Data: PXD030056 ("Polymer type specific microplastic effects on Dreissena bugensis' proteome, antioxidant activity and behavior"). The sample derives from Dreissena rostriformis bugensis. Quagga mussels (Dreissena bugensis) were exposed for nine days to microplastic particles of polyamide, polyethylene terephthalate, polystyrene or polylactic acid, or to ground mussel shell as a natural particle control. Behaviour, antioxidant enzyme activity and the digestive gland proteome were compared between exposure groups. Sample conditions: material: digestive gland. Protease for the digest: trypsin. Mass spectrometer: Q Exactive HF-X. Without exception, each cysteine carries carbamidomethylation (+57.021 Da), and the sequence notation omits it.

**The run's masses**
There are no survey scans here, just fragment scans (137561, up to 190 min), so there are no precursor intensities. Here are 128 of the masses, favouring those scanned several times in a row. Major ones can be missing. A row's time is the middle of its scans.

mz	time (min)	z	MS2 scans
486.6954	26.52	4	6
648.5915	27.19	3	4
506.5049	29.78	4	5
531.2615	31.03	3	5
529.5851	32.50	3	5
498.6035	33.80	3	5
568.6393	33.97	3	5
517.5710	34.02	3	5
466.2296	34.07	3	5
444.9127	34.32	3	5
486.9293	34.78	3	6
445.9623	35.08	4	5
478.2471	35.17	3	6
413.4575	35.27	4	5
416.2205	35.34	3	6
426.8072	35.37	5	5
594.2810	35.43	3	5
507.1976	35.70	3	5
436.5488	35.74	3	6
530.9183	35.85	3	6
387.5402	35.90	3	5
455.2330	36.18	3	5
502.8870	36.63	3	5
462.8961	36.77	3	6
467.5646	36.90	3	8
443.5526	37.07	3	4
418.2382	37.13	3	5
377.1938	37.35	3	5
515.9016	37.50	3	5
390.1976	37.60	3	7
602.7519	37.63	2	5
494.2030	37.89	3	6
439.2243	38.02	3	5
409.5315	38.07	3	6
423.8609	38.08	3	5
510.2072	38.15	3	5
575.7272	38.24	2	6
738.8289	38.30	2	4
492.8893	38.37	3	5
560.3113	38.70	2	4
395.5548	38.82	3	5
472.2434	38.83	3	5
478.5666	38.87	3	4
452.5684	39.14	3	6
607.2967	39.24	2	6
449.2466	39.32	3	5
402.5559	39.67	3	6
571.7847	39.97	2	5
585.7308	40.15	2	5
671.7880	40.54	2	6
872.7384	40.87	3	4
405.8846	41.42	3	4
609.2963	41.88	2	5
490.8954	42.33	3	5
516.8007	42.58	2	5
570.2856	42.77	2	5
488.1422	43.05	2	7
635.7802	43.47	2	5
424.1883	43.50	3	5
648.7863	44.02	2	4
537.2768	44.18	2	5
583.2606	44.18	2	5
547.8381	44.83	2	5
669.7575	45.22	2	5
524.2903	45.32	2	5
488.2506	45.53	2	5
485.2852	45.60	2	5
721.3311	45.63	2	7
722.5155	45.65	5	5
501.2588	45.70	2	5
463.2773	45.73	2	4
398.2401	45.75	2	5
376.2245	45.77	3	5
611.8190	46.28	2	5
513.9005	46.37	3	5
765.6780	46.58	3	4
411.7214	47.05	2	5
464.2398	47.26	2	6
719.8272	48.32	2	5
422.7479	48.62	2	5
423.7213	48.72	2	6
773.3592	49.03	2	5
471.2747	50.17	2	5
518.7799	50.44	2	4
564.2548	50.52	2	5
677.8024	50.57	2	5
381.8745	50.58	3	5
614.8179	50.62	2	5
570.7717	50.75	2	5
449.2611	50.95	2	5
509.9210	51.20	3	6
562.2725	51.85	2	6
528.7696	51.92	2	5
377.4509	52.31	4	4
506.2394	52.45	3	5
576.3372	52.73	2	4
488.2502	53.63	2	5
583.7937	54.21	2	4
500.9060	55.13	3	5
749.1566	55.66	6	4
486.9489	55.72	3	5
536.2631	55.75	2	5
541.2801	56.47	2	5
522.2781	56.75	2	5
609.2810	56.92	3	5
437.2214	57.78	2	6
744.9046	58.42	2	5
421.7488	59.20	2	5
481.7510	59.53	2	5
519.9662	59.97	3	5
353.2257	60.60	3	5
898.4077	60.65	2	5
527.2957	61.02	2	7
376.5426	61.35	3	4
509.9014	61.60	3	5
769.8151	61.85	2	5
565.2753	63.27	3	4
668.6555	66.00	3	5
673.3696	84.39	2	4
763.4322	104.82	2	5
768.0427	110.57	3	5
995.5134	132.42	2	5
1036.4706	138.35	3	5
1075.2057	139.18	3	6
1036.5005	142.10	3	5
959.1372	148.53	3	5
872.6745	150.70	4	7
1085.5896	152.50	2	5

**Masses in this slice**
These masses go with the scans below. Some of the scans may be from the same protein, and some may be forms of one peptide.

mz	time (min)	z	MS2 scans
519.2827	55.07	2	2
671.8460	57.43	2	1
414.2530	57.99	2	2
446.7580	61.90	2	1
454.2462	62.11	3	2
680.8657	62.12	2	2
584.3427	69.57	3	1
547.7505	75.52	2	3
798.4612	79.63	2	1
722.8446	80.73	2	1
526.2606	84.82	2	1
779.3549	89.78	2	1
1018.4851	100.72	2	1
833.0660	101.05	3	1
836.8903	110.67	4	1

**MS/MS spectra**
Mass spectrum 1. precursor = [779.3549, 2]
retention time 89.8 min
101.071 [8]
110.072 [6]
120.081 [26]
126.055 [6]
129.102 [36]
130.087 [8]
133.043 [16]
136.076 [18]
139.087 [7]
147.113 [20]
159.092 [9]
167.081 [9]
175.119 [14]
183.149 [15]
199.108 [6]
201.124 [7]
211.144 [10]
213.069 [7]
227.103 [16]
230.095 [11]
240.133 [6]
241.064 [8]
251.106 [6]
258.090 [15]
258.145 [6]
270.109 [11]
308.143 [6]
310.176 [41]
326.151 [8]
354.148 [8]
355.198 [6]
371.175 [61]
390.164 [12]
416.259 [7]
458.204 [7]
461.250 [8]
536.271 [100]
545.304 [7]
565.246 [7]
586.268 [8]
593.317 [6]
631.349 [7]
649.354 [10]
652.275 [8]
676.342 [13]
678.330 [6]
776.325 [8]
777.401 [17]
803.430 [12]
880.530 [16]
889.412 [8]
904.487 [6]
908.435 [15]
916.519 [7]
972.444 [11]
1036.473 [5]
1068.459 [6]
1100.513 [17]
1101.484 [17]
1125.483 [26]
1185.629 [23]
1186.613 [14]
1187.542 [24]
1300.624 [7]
Matched peaks: y4 at 536.271, b3 at 371.175, y2 at 310.176, y1-H2O at 129.102, y10 at 1187.542, y1 at 147.113, Imm-Y at 136.076, y9 at 1100.513, b10-H2O at 1101.484, a1 at 133.043, int. PE at 227.103, b2 at 258.090, int. PL-CO at 183.149, int. PEY at 390.164, y7 at 972.444, a2 at 230.095, y5 at 649.354, int. PL at 211.144, b6 at 586.268, y1-NH3 at 130.087, int. LS at 201.124, y11 at 1300.624, b4 at 458.204, y5-H2O at 631.349, int. LSG-H2O at 240.133, int. PLSG at 355.198, int. LSG at 258.145, int. PE-CO at 199.108
Proposed peptide: CPLSGACYLPEYK [very high, 99%]
From: Coatomer subunit alpha (DPMN_160863, A0A9D4ENX9, Dreissena polymorpha)

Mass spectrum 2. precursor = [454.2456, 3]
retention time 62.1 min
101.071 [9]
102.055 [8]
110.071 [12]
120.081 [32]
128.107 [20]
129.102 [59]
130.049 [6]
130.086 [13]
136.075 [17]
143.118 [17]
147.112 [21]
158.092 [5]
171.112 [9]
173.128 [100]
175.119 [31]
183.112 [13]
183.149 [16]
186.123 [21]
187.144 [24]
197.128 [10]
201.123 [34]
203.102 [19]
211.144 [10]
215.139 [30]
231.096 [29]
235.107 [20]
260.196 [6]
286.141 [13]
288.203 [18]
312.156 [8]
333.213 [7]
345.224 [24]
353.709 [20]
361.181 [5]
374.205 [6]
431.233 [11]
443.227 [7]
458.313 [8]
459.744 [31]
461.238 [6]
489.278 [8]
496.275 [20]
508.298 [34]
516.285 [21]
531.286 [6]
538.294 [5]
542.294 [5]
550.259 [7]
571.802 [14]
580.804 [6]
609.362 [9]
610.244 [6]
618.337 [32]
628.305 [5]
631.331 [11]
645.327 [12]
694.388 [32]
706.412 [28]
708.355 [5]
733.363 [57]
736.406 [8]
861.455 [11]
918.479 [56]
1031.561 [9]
Matched peaks: a2 at 173.128, y6 at 733.363, y8 at 918.479, b2 at 201.123, y5 at 618.337, y1 at 175.119, y8 2+ at 459.744, int. TE at 231.096, y3 at 345.224, int. GK at 186.123, y9 2+ at 516.285, int. TE-CO at 203.102, y2 at 288.203, int. IG-CO at 143.118, y10-H2O 2+ at 571.802, b2-H2O at 183.112, y11 2+ at 631.331, y7 at 861.455, y7 2+ at 431.233, int. IG at 171.112, y9 at 1031.561, Imm-E at 102.055, b3-H2O at 312.156, y10 2+ at 580.804, y1-NH3 at 158.092
Proposed peptide: VTEIGKDCIGLR [very high, 99%]
From: Coatomer subunit alpha (DPMN_160863, A0A9D4ENX9, Dreissena polymorpha)

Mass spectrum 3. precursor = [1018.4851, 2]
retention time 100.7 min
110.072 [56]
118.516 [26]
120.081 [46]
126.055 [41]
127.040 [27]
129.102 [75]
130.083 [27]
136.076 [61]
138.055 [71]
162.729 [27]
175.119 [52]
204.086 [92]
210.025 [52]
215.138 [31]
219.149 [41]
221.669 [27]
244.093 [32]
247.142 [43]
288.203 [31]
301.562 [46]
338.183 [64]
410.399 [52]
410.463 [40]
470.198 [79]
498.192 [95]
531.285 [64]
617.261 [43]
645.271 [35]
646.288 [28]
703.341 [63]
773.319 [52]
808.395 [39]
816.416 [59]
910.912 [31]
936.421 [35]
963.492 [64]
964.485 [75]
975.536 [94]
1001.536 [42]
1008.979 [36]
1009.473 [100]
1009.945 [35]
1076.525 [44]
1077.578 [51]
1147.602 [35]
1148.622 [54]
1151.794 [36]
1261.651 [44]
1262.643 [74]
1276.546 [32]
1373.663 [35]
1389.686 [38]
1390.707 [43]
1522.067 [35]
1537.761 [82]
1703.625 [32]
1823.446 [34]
Matched peaks: precursor-NH3 2+ at 1009.473, b5 at 498.192, y13 at 1537.761, a5 at 470.198, y11 at 1262.643, y4 at 531.285, y8 at 963.492, y6 at 703.341, y7 at 816.416, Imm-H at 110.072, b7 at 773.319, y1 at 175.119, Imm-F at 120.081, y12 at 1390.707, precursor-H2O 2+ at 1008.979, b6 at 645.271, y12-NH3 at 1373.663, y10 at 1147.602
Proposed peptide: DTSGHFQN[Deamidated]ALFLGDVQER as its M+1 isotope [moderate, 75%] / DTSGHFQ[Deamidated]NALFLGDVQER as its M+1 isotope [very low, 5%] / DTSGHFQNALFLGDVQER as its M+2 isotope [very low, 5%]
Either deamidation, or the instrument picked a heavier isotope.
From: Coatomer subunit alpha (DPMN_160863, A0A9D4ENX9, Dreissena polymorpha)

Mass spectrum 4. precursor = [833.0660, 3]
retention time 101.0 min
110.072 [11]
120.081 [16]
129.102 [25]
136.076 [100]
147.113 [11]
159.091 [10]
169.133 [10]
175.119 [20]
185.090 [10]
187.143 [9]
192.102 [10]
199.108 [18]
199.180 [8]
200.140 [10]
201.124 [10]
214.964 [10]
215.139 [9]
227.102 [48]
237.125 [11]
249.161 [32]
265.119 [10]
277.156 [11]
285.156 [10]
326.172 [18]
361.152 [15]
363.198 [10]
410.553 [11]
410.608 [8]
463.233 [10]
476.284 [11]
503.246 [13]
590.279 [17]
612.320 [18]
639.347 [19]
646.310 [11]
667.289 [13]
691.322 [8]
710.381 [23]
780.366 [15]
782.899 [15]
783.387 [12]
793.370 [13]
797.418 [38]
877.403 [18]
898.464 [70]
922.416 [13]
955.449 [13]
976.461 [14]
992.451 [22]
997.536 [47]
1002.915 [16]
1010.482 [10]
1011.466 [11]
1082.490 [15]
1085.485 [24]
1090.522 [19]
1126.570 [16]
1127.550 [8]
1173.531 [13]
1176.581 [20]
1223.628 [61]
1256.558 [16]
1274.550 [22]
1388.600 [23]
Matched peaks: Imm-Y at 136.076, y8 at 898.464, y11 at 1223.628, int. EP at 227.102, y9 at 997.536, y7 at 797.418, int. YI-CO at 249.161, y6 at 710.381, b9-H2O at 992.451, y1 at 175.119, y5 at 639.347, int. PEV at 326.172, int. TP at 199.108, y11 2+ at 612.320, b11-H2O at 1256.558, y10 at 1126.570, b7 at 780.366, b6 at 667.289, b10 at 1173.531, int. YI at 277.156, y4 at 476.284, b18 2+ at 1011.466, int. TY-CO at 237.125, Imm-H at 110.072, int. TY at 265.119, int. VT at 201.124, y3 at 363.198, int. IT-CO at 187.143, int. IT at 215.139
Proposed peptide: ATEPHMLETYTPEVTSAYITSR [very high, 99%]
From: Uncharacterized protein (DPMN_163715, A0A9D4ESQ5, Dreissena polymorpha)

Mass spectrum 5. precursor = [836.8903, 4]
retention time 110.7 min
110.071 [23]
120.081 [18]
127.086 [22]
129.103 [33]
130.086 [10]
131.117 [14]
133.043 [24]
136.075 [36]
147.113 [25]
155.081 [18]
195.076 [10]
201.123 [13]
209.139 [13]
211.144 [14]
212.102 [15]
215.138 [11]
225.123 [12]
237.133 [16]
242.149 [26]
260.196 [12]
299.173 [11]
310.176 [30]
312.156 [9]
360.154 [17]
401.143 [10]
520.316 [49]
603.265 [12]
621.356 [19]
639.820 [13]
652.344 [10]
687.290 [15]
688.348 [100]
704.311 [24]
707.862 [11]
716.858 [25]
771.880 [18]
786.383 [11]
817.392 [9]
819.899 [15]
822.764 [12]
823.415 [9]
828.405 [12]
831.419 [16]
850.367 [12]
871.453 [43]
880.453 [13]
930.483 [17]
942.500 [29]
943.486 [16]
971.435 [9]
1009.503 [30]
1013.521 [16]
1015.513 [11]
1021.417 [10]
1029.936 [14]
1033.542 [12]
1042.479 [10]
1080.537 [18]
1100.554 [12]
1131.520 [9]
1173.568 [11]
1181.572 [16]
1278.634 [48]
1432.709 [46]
Matched peaks: y4 at 520.316, y7 at 871.453, Imm-Y at 136.075, y1-H2O at 129.103, y2 at 310.176, y8 at 942.500, y1 at 147.113, Imm-C(cam) at 133.043, int. PFDICA at 704.311, Imm-H at 110.071, y5 at 621.356, Imm-F at 120.081, int. PFD at 360.154, y9 at 1013.521, b2 at 212.102, b17 2+ at 1029.936, b14 2+ at 850.367, y10 at 1173.568, b2-NH3 at 195.076, y1-NH3 at 130.086, b17-NH3 2+ at 1021.417, y14 2+ at 823.415
Proposed peptide: NPTDEQDLKYDEHNPFDICAASYTPIYK [high, 90%]
From: Coatomer subunit alpha (DPMN_160863, A0A9D4ENX9, Dreissena polymorpha)
Probable second peptide in the scan: LQGPPTAEEVNFMLK (2+, m/z 837.43): b2 at 242.149, y2 at 260.196, b3 at 299.173, y5 at 652.344, y7 at 880.453, y8 at 1009.503, y9 at 1080.537, y11 at 1278.634, y13 at 1432.709

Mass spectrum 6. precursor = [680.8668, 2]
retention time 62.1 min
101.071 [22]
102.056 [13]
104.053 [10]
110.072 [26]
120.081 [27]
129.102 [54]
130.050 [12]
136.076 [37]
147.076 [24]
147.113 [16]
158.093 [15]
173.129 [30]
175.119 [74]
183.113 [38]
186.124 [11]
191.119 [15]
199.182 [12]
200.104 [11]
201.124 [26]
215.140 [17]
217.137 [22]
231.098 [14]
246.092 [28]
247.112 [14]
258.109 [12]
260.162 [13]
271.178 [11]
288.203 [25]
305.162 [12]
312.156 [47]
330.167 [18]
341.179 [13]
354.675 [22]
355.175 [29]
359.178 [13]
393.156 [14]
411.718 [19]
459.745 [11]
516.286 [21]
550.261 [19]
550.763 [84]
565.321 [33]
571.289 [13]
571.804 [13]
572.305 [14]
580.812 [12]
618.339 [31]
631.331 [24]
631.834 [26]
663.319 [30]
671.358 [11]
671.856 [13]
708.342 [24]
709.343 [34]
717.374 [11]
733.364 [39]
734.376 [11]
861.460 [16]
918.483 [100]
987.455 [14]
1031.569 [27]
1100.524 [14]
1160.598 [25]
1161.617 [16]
Same neutral mass as scan 2, at another charge and at about the same time. Shared peaks include that scan's y6, y7, y8, y8 2+, y9, y9 2+, y10 2+ and y11 2+.
Matched peaks: y8 at 918.483, y1 at 175.119, b3-H2O at 312.156, y6 at 733.364, b2-H2O at 183.113, y5 at 618.339, a2 at 173.129, y9 at 1031.569, y11 2+ M+1 at 631.834, b2 at 201.124, y2 at 288.203, y10 at 1160.598, y11 2+ at 631.331, y9 2+ at 516.286, b3 at 330.167, y7 at 861.460, y1-NH3 at 158.093, int. TE at 231.098, y10-H2O 2+ M+1 at 572.305, y10-H2O 2+ at 571.804, precursor-H2O 2+ at 671.856, Imm-E at 102.056, y10 2+ at 580.812, int. GK at 186.124, y2-NH3 at 271.178, y8 2+ at 459.745
Proposed peptide: VTEIGKDCIGLR [very high, 99%]
From: Coatomer subunit alpha (DPMN_160863, A0A9D4ENX9, Dreissena polymorpha)

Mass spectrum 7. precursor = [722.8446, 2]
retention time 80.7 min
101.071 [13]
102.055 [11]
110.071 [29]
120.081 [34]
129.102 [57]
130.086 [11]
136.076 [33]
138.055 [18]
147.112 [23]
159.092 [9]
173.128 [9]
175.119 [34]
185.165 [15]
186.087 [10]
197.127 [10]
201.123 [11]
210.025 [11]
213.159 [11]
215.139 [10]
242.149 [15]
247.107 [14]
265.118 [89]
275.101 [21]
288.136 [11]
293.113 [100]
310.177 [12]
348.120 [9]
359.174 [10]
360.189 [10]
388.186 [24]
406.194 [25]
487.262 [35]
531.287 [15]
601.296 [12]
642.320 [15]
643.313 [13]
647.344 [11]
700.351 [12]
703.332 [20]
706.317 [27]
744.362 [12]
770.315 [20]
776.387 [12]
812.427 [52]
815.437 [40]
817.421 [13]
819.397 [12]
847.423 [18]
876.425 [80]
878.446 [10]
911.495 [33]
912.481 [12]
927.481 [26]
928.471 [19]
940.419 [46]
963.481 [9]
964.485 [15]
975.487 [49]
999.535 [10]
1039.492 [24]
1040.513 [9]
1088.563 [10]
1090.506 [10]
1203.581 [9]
Matched peaks: b2 at 293.113, a2 at 265.118, y8-CH4SO at 876.425, y9-CH4SO at 975.487, y8 at 940.419, y1 at 175.119, Imm-Y at 136.076, y6-CH4SO at 706.317, b3 at 406.194, y9 at 1039.492, b3-H2O at 388.186, b2-H2O at 275.101, y6 at 770.315, y7-CH4SO at 819.397, a1 at 102.055, int. EM[Oxidation]A at 348.120
Proposed peptide: EYIVGLTM[Oxidation]EM[Oxidation]AR [moderate, 75%] / none of these [very low, 25%]
From: Coatomer subunit alpha (DPMN_160863, A0A9D4ENX9, Dreissena polymorpha), if the peptide is right

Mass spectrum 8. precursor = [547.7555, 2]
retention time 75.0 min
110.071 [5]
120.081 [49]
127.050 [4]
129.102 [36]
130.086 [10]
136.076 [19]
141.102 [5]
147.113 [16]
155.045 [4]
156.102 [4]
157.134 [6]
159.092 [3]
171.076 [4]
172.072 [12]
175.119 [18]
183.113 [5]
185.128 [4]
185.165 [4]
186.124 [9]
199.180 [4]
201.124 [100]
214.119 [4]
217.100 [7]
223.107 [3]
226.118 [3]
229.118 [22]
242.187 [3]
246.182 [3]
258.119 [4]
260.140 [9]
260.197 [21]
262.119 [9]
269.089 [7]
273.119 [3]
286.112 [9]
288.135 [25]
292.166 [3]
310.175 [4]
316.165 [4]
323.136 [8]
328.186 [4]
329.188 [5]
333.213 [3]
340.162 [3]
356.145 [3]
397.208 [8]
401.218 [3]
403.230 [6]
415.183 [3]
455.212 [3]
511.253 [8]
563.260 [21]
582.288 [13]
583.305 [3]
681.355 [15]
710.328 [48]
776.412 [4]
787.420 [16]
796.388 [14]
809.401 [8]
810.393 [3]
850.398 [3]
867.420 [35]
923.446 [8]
Matched peaks: Imm-F at 120.081, y5 at 710.328, y4 at 563.260, y1 at 175.119, b2 at 172.072, b3 at 286.112, y7 at 923.446, y6 at 809.401, b3-NH3 at 269.089, y3 at 403.230, a3 at 258.119, b2-NH3 at 155.045, y2-NH3 at 273.119
Proposed peptide: GNNVFCLDR [very high, 99%]
From: Coatomer subunit alpha (DPMN_160863, A0A9D4ENX9, Dreissena polymorpha)

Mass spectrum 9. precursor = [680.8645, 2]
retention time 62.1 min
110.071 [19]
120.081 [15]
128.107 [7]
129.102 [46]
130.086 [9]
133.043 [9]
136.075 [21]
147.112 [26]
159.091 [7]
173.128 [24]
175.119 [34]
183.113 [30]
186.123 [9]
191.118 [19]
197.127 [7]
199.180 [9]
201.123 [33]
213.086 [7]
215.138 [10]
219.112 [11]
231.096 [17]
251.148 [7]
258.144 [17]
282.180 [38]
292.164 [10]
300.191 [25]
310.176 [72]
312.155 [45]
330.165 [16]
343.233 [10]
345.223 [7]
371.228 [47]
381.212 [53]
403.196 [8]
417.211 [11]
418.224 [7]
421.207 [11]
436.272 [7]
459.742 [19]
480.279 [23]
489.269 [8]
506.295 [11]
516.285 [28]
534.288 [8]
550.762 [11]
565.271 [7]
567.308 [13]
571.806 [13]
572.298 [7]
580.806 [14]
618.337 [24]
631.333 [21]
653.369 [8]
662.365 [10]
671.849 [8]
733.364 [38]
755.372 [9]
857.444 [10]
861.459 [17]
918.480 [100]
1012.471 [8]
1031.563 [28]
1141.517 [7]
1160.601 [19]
Same neutral mass as scan 2, at another charge and at about the same time. The peaks in common include scan 2's y6, y7, y8, y8 2+, y9, y9 2+, y10 2+ and y11 2+.
Matched peaks: y8 at 918.480, b3-H2O at 312.155, y6 at 733.364, y1 at 175.119, b2 at 201.123, b2-H2O at 183.113, y9 at 1031.563, y9 2+ at 516.285, y5 at 618.337, a2 at 173.128, y11 2+ at 631.333, y10 at 1160.601, y8 2+ at 459.742, y7 at 861.459, int. TE at 231.096, b3 at 330.165, y10 2+ at 580.806, y10-H2O 2+ at 571.806, int. GK at 186.123, Imm-C(cam) at 133.043, y10-NH3 2+ at 572.298, y3 at 345.223, int. TE-H2O at 213.086
Proposed peptide: VTEIGKDCIGLR [very high, 99%]
From: Coatomer subunit alpha (DPMN_160863, A0A9D4ENX9, Dreissena polymorpha)

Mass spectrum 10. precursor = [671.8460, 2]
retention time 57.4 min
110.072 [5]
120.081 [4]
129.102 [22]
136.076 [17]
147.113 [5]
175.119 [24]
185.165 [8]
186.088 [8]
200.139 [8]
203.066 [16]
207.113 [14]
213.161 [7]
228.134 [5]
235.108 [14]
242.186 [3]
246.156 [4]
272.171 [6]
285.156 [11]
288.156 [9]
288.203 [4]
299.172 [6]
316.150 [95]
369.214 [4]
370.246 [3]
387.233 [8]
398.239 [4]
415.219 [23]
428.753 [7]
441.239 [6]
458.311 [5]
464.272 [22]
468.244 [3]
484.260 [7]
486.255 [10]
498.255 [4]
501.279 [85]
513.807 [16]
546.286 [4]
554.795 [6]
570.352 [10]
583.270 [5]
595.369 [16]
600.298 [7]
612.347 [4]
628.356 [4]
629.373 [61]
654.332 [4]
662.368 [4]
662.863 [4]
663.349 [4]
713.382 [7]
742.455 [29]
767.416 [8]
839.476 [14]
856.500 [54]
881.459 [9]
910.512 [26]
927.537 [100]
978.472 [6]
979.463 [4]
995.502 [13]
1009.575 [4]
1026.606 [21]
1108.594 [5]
Matched peaks: y1 at 175.119, Imm-Y at 136.076, y5 at 595.369, a2 at 207.113, b2 at 235.108, y9 at 995.502, y8 at 881.459, y7 at 767.416, y10 2+ at 554.795, y9-NH3 at 978.472, Imm-H at 110.072, y10 at 1108.594, y4 at 458.311, y10-NH3 2+ at 546.286, y2 at 288.203, y9 2+ at 498.255
Proposed peptide: YALNNGDHGIIR [very high, 99%]
From: Coatomer subunit alpha (DPMN_160863, A0A9D4ENX9, Dreissena polymorpha)

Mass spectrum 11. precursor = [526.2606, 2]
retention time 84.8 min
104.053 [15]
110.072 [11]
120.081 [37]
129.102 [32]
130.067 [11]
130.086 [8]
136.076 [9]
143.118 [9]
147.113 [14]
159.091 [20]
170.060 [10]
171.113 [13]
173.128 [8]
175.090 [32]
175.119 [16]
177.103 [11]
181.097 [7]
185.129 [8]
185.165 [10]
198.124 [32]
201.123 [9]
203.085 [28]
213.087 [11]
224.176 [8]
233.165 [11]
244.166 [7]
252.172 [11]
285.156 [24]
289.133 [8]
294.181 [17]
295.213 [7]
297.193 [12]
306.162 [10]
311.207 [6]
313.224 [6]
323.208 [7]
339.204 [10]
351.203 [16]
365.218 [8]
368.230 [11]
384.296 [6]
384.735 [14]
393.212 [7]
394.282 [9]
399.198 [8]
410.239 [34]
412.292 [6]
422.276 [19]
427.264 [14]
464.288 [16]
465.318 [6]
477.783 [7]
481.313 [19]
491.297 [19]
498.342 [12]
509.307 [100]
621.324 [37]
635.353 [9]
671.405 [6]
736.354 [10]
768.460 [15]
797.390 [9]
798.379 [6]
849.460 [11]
Matched peaks: Imm-F at 120.081, y5 at 621.324, a2 at 175.090, y1-H2O at 129.102, b2 at 203.085, y2 at 294.181, Imm-M at 104.053, y1 at 147.113, y6 at 736.354, y1-NH3 at 130.086
Proposed peptide: MAIDPTEFK [very high, 99%]
From: Coatomer subunit alpha (DPMN_160863, A0A9D4ENX9, Dreissena polymorpha)

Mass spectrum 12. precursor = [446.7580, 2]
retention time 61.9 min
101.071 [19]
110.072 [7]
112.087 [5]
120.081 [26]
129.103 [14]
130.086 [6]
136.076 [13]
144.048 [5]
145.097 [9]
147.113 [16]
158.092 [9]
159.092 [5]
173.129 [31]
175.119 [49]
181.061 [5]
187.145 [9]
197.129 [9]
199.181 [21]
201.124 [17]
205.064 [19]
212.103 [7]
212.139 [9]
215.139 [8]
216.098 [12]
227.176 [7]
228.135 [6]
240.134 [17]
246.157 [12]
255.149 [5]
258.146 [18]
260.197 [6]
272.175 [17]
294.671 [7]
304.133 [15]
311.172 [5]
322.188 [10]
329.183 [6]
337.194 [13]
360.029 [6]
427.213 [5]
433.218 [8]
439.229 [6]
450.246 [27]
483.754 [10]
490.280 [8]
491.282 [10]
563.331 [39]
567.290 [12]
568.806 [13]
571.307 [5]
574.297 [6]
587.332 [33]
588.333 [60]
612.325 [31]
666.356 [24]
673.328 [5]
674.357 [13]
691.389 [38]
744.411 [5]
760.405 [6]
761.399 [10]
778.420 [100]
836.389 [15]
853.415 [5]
Matched peaks: y6 at 778.420, y1 at 175.119, y4 at 563.331, y5 at 691.389, a2 at 173.129, y3 at 450.246, Imm-F at 120.081, Imm-Q at 101.071, b2 at 201.124, y5-NH3 at 674.357, int. SQ at 216.098, y2 at 322.188, y6-NH3 at 761.399, y1-NH3 at 158.092, y3-NH3 at 433.218, b3 at 329.183, y6-H2O at 760.405, Imm-R-NH3 at 112.087, b3-H2O at 311.172
Proposed peptide: ISQIQFR as its M+1 isotope [very high, 99%]
From: Coatomer subunit alpha (DPMN_160863, A0A9D4ENX9, Dreissena polymorpha)

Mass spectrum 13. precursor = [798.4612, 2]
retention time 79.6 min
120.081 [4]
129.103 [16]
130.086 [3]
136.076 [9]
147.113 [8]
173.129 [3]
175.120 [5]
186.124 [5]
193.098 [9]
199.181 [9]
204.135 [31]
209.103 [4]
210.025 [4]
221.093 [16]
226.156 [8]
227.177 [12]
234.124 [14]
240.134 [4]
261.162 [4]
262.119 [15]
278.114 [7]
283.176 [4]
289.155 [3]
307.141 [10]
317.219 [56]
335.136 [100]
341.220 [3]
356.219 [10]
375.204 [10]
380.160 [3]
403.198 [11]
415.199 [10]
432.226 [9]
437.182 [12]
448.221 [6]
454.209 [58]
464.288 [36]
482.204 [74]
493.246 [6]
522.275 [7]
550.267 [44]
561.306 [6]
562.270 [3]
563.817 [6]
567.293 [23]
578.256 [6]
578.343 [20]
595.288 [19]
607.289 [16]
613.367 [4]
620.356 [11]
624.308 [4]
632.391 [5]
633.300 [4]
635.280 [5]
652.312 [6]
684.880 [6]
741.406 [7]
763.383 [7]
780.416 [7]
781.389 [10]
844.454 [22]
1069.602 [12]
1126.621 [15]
Matched peaks: y8 at 844.454, y11 at 1126.621, b2 at 227.177, y10 at 1069.602, y12 2+ at 620.356, b3 at 356.219, a2 at 199.181, y11 2+ at 563.817, y13 2+ at 684.880, y1 at 175.120
Proposed peptide: LLELGPKPDIATTAR as its M+1 isotope [high, 85%] / none of these [very low, 15%]
From: Coatomer subunit alpha (DPMN_160863, A0A9D4ENX9, Dreissena polymorpha)

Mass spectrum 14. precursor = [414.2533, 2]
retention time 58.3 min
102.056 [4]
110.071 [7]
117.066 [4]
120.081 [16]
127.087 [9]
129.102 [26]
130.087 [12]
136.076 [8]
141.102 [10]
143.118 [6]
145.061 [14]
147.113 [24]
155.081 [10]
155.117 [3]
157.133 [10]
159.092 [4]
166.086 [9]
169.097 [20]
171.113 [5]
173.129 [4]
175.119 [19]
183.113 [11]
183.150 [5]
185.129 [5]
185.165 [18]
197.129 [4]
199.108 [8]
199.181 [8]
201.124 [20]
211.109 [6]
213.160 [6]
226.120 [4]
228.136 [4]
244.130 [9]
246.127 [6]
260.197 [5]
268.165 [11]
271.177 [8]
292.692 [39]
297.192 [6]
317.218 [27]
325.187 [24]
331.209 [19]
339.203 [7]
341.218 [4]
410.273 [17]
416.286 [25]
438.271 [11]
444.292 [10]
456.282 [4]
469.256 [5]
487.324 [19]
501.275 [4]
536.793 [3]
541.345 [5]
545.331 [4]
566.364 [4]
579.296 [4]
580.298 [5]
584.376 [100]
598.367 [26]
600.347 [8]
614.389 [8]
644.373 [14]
Matched peaks: y6 at 584.376, y6 2+ at 292.692, y3 at 317.218, y1-H2O at 129.102, y4 at 416.286, int. GVPA at 325.187, y1 at 147.113, y5 at 487.324, b2 at 145.061, y1-NH3 at 130.087, int. VPA at 268.165, int. PAVGL at 438.271, b3 at 244.130, y2 at 260.197, int. AVG at 228.136, a2 at 117.066, b3-H2O at 226.120, int. AVGL at 341.218
Proposed peptide: SGVPAVGLK [very high, 99%]
From: Coatomer subunit alpha (DPMN_160863, A0A9D4ENX9, Dreissena polymorpha)

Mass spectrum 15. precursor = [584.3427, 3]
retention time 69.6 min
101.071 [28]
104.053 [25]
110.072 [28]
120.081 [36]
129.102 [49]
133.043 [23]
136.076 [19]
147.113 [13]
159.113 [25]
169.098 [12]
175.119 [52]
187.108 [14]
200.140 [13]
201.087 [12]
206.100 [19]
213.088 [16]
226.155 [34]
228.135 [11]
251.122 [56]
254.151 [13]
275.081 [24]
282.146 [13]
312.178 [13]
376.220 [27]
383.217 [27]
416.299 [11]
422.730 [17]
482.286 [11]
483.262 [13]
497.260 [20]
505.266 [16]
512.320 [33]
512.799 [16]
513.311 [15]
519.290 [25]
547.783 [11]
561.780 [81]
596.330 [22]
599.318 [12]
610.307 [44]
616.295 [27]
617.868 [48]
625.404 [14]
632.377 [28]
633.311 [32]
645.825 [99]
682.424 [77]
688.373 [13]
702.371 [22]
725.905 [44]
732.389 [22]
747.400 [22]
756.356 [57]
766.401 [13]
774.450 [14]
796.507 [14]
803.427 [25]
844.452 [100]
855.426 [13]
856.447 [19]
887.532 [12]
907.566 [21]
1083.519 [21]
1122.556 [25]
Matched peaks: y8 at 844.452, b6 at 682.424, y1 at 175.119, b4 at 512.320, y6 at 632.377, y5 at 519.290, y7 at 747.400, b8 at 907.566, y8 2+ at 422.730, b5 at 625.404
Proposed peptide: RLLELGPKPDIATTAR [very high, 99%]
From: Coatomer subunit alpha (DPMN_160863, A0A9D4ENX9, Dreissena polymorpha)

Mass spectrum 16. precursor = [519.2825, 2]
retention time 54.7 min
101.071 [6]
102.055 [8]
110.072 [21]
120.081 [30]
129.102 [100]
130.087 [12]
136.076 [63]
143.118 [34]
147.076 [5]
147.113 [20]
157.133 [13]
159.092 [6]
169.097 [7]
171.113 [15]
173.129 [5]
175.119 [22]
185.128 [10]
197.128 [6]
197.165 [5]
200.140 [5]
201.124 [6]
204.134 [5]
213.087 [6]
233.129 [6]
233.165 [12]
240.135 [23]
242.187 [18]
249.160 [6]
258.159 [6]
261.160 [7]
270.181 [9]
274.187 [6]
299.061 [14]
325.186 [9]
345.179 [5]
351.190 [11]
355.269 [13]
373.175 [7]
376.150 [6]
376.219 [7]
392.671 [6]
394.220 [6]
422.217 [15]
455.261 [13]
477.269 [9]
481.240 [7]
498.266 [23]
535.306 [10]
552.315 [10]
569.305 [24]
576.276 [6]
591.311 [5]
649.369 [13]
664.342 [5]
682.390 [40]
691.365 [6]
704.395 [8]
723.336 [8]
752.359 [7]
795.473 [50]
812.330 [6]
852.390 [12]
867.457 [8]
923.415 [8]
Matched peaks: y1-H2O at 129.102, Imm-Y at 136.076, a2 at 143.118, y1 at 147.113, b2 at 171.113, y1-NH3 at 130.087, y5 at 477.269, y8 at 867.457, y7 at 704.395, y4 at 376.219, y2 at 204.134
Proposed peptide: VAYNLTTAGK [high, 90%]
From: Coatomer subunit alpha (DPMN_160863, A0A9D4ENX9, Dreissena polymorpha)

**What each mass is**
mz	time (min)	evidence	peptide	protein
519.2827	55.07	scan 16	VAYNLTTAGK	Coatomer subunit alpha (A0A9D4ENX9)
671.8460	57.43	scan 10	YALNNGDHGIIR	Coatomer subunit alpha (A0A9D4ENX9)
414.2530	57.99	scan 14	SGVPAVGLK	Coatomer subunit alpha (A0A9D4ENX9)
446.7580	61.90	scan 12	ISQIQFR as its M+1 isotope	Coatomer subunit alpha (A0A9D4ENX9)
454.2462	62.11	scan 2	VTEIGKDCIGLR	Coatomer subunit alpha (A0A9D4ENX9)
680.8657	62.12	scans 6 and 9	VTEIGKDCIGLR	Coatomer subunit alpha (A0A9D4ENX9)
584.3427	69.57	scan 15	RLLELGPKPDIATTAR	Coatomer subunit alpha (A0A9D4ENX9)
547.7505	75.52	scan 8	GNNVFCLDR	Coatomer subunit alpha (A0A9D4ENX9)
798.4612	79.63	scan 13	LLELGPKPDIATTAR as its M+1 isotope	Coatomer subunit alpha (A0A9D4ENX9)
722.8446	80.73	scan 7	EYIVGLTM[Oxidation]EM[Oxidation]AR (uncertain)	Coatomer subunit alpha (A0A9D4ENX9), if the peptide is right
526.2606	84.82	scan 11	MAIDPTEFK	Coatomer subunit alpha (A0A9D4ENX9)
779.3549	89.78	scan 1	CPLSGACYLPEYK	Coatomer subunit alpha (A0A9D4ENX9)
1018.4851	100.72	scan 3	DTSGHFQN[Deamidated]ALFLGDVQER as its M+1 isotope (uncertain)	Coatomer subunit alpha (A0A9D4ENX9)
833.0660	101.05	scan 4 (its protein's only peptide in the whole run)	ATEPHMLETYTPEVTSAYITSR	Uncharacterized protein (A0A9D4ESQ5) (rests on one peptide)
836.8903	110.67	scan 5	NPTDEQDLKYDEHNPFDICAASYTPIYK	Coatomer subunit alpha (A0A9D4ENX9)

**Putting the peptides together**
- Scans 1, 2, 3, 5, 6, 8, 9, 10, 11, 12, 13, 14, 15 and 16: 12 peptides of Coatomer subunit alpha (DPMN_160863, A0A9D4ENX9, Dreissena polymorpha). These scans cover residues 616-627, 640-648, 655-663, 793-810, 1055-1063, 1073-1082, 1188-1203, 1212-1239, 1246-1258 and 1267-1285 of its 1285 residues. Scan 7 may belong here too.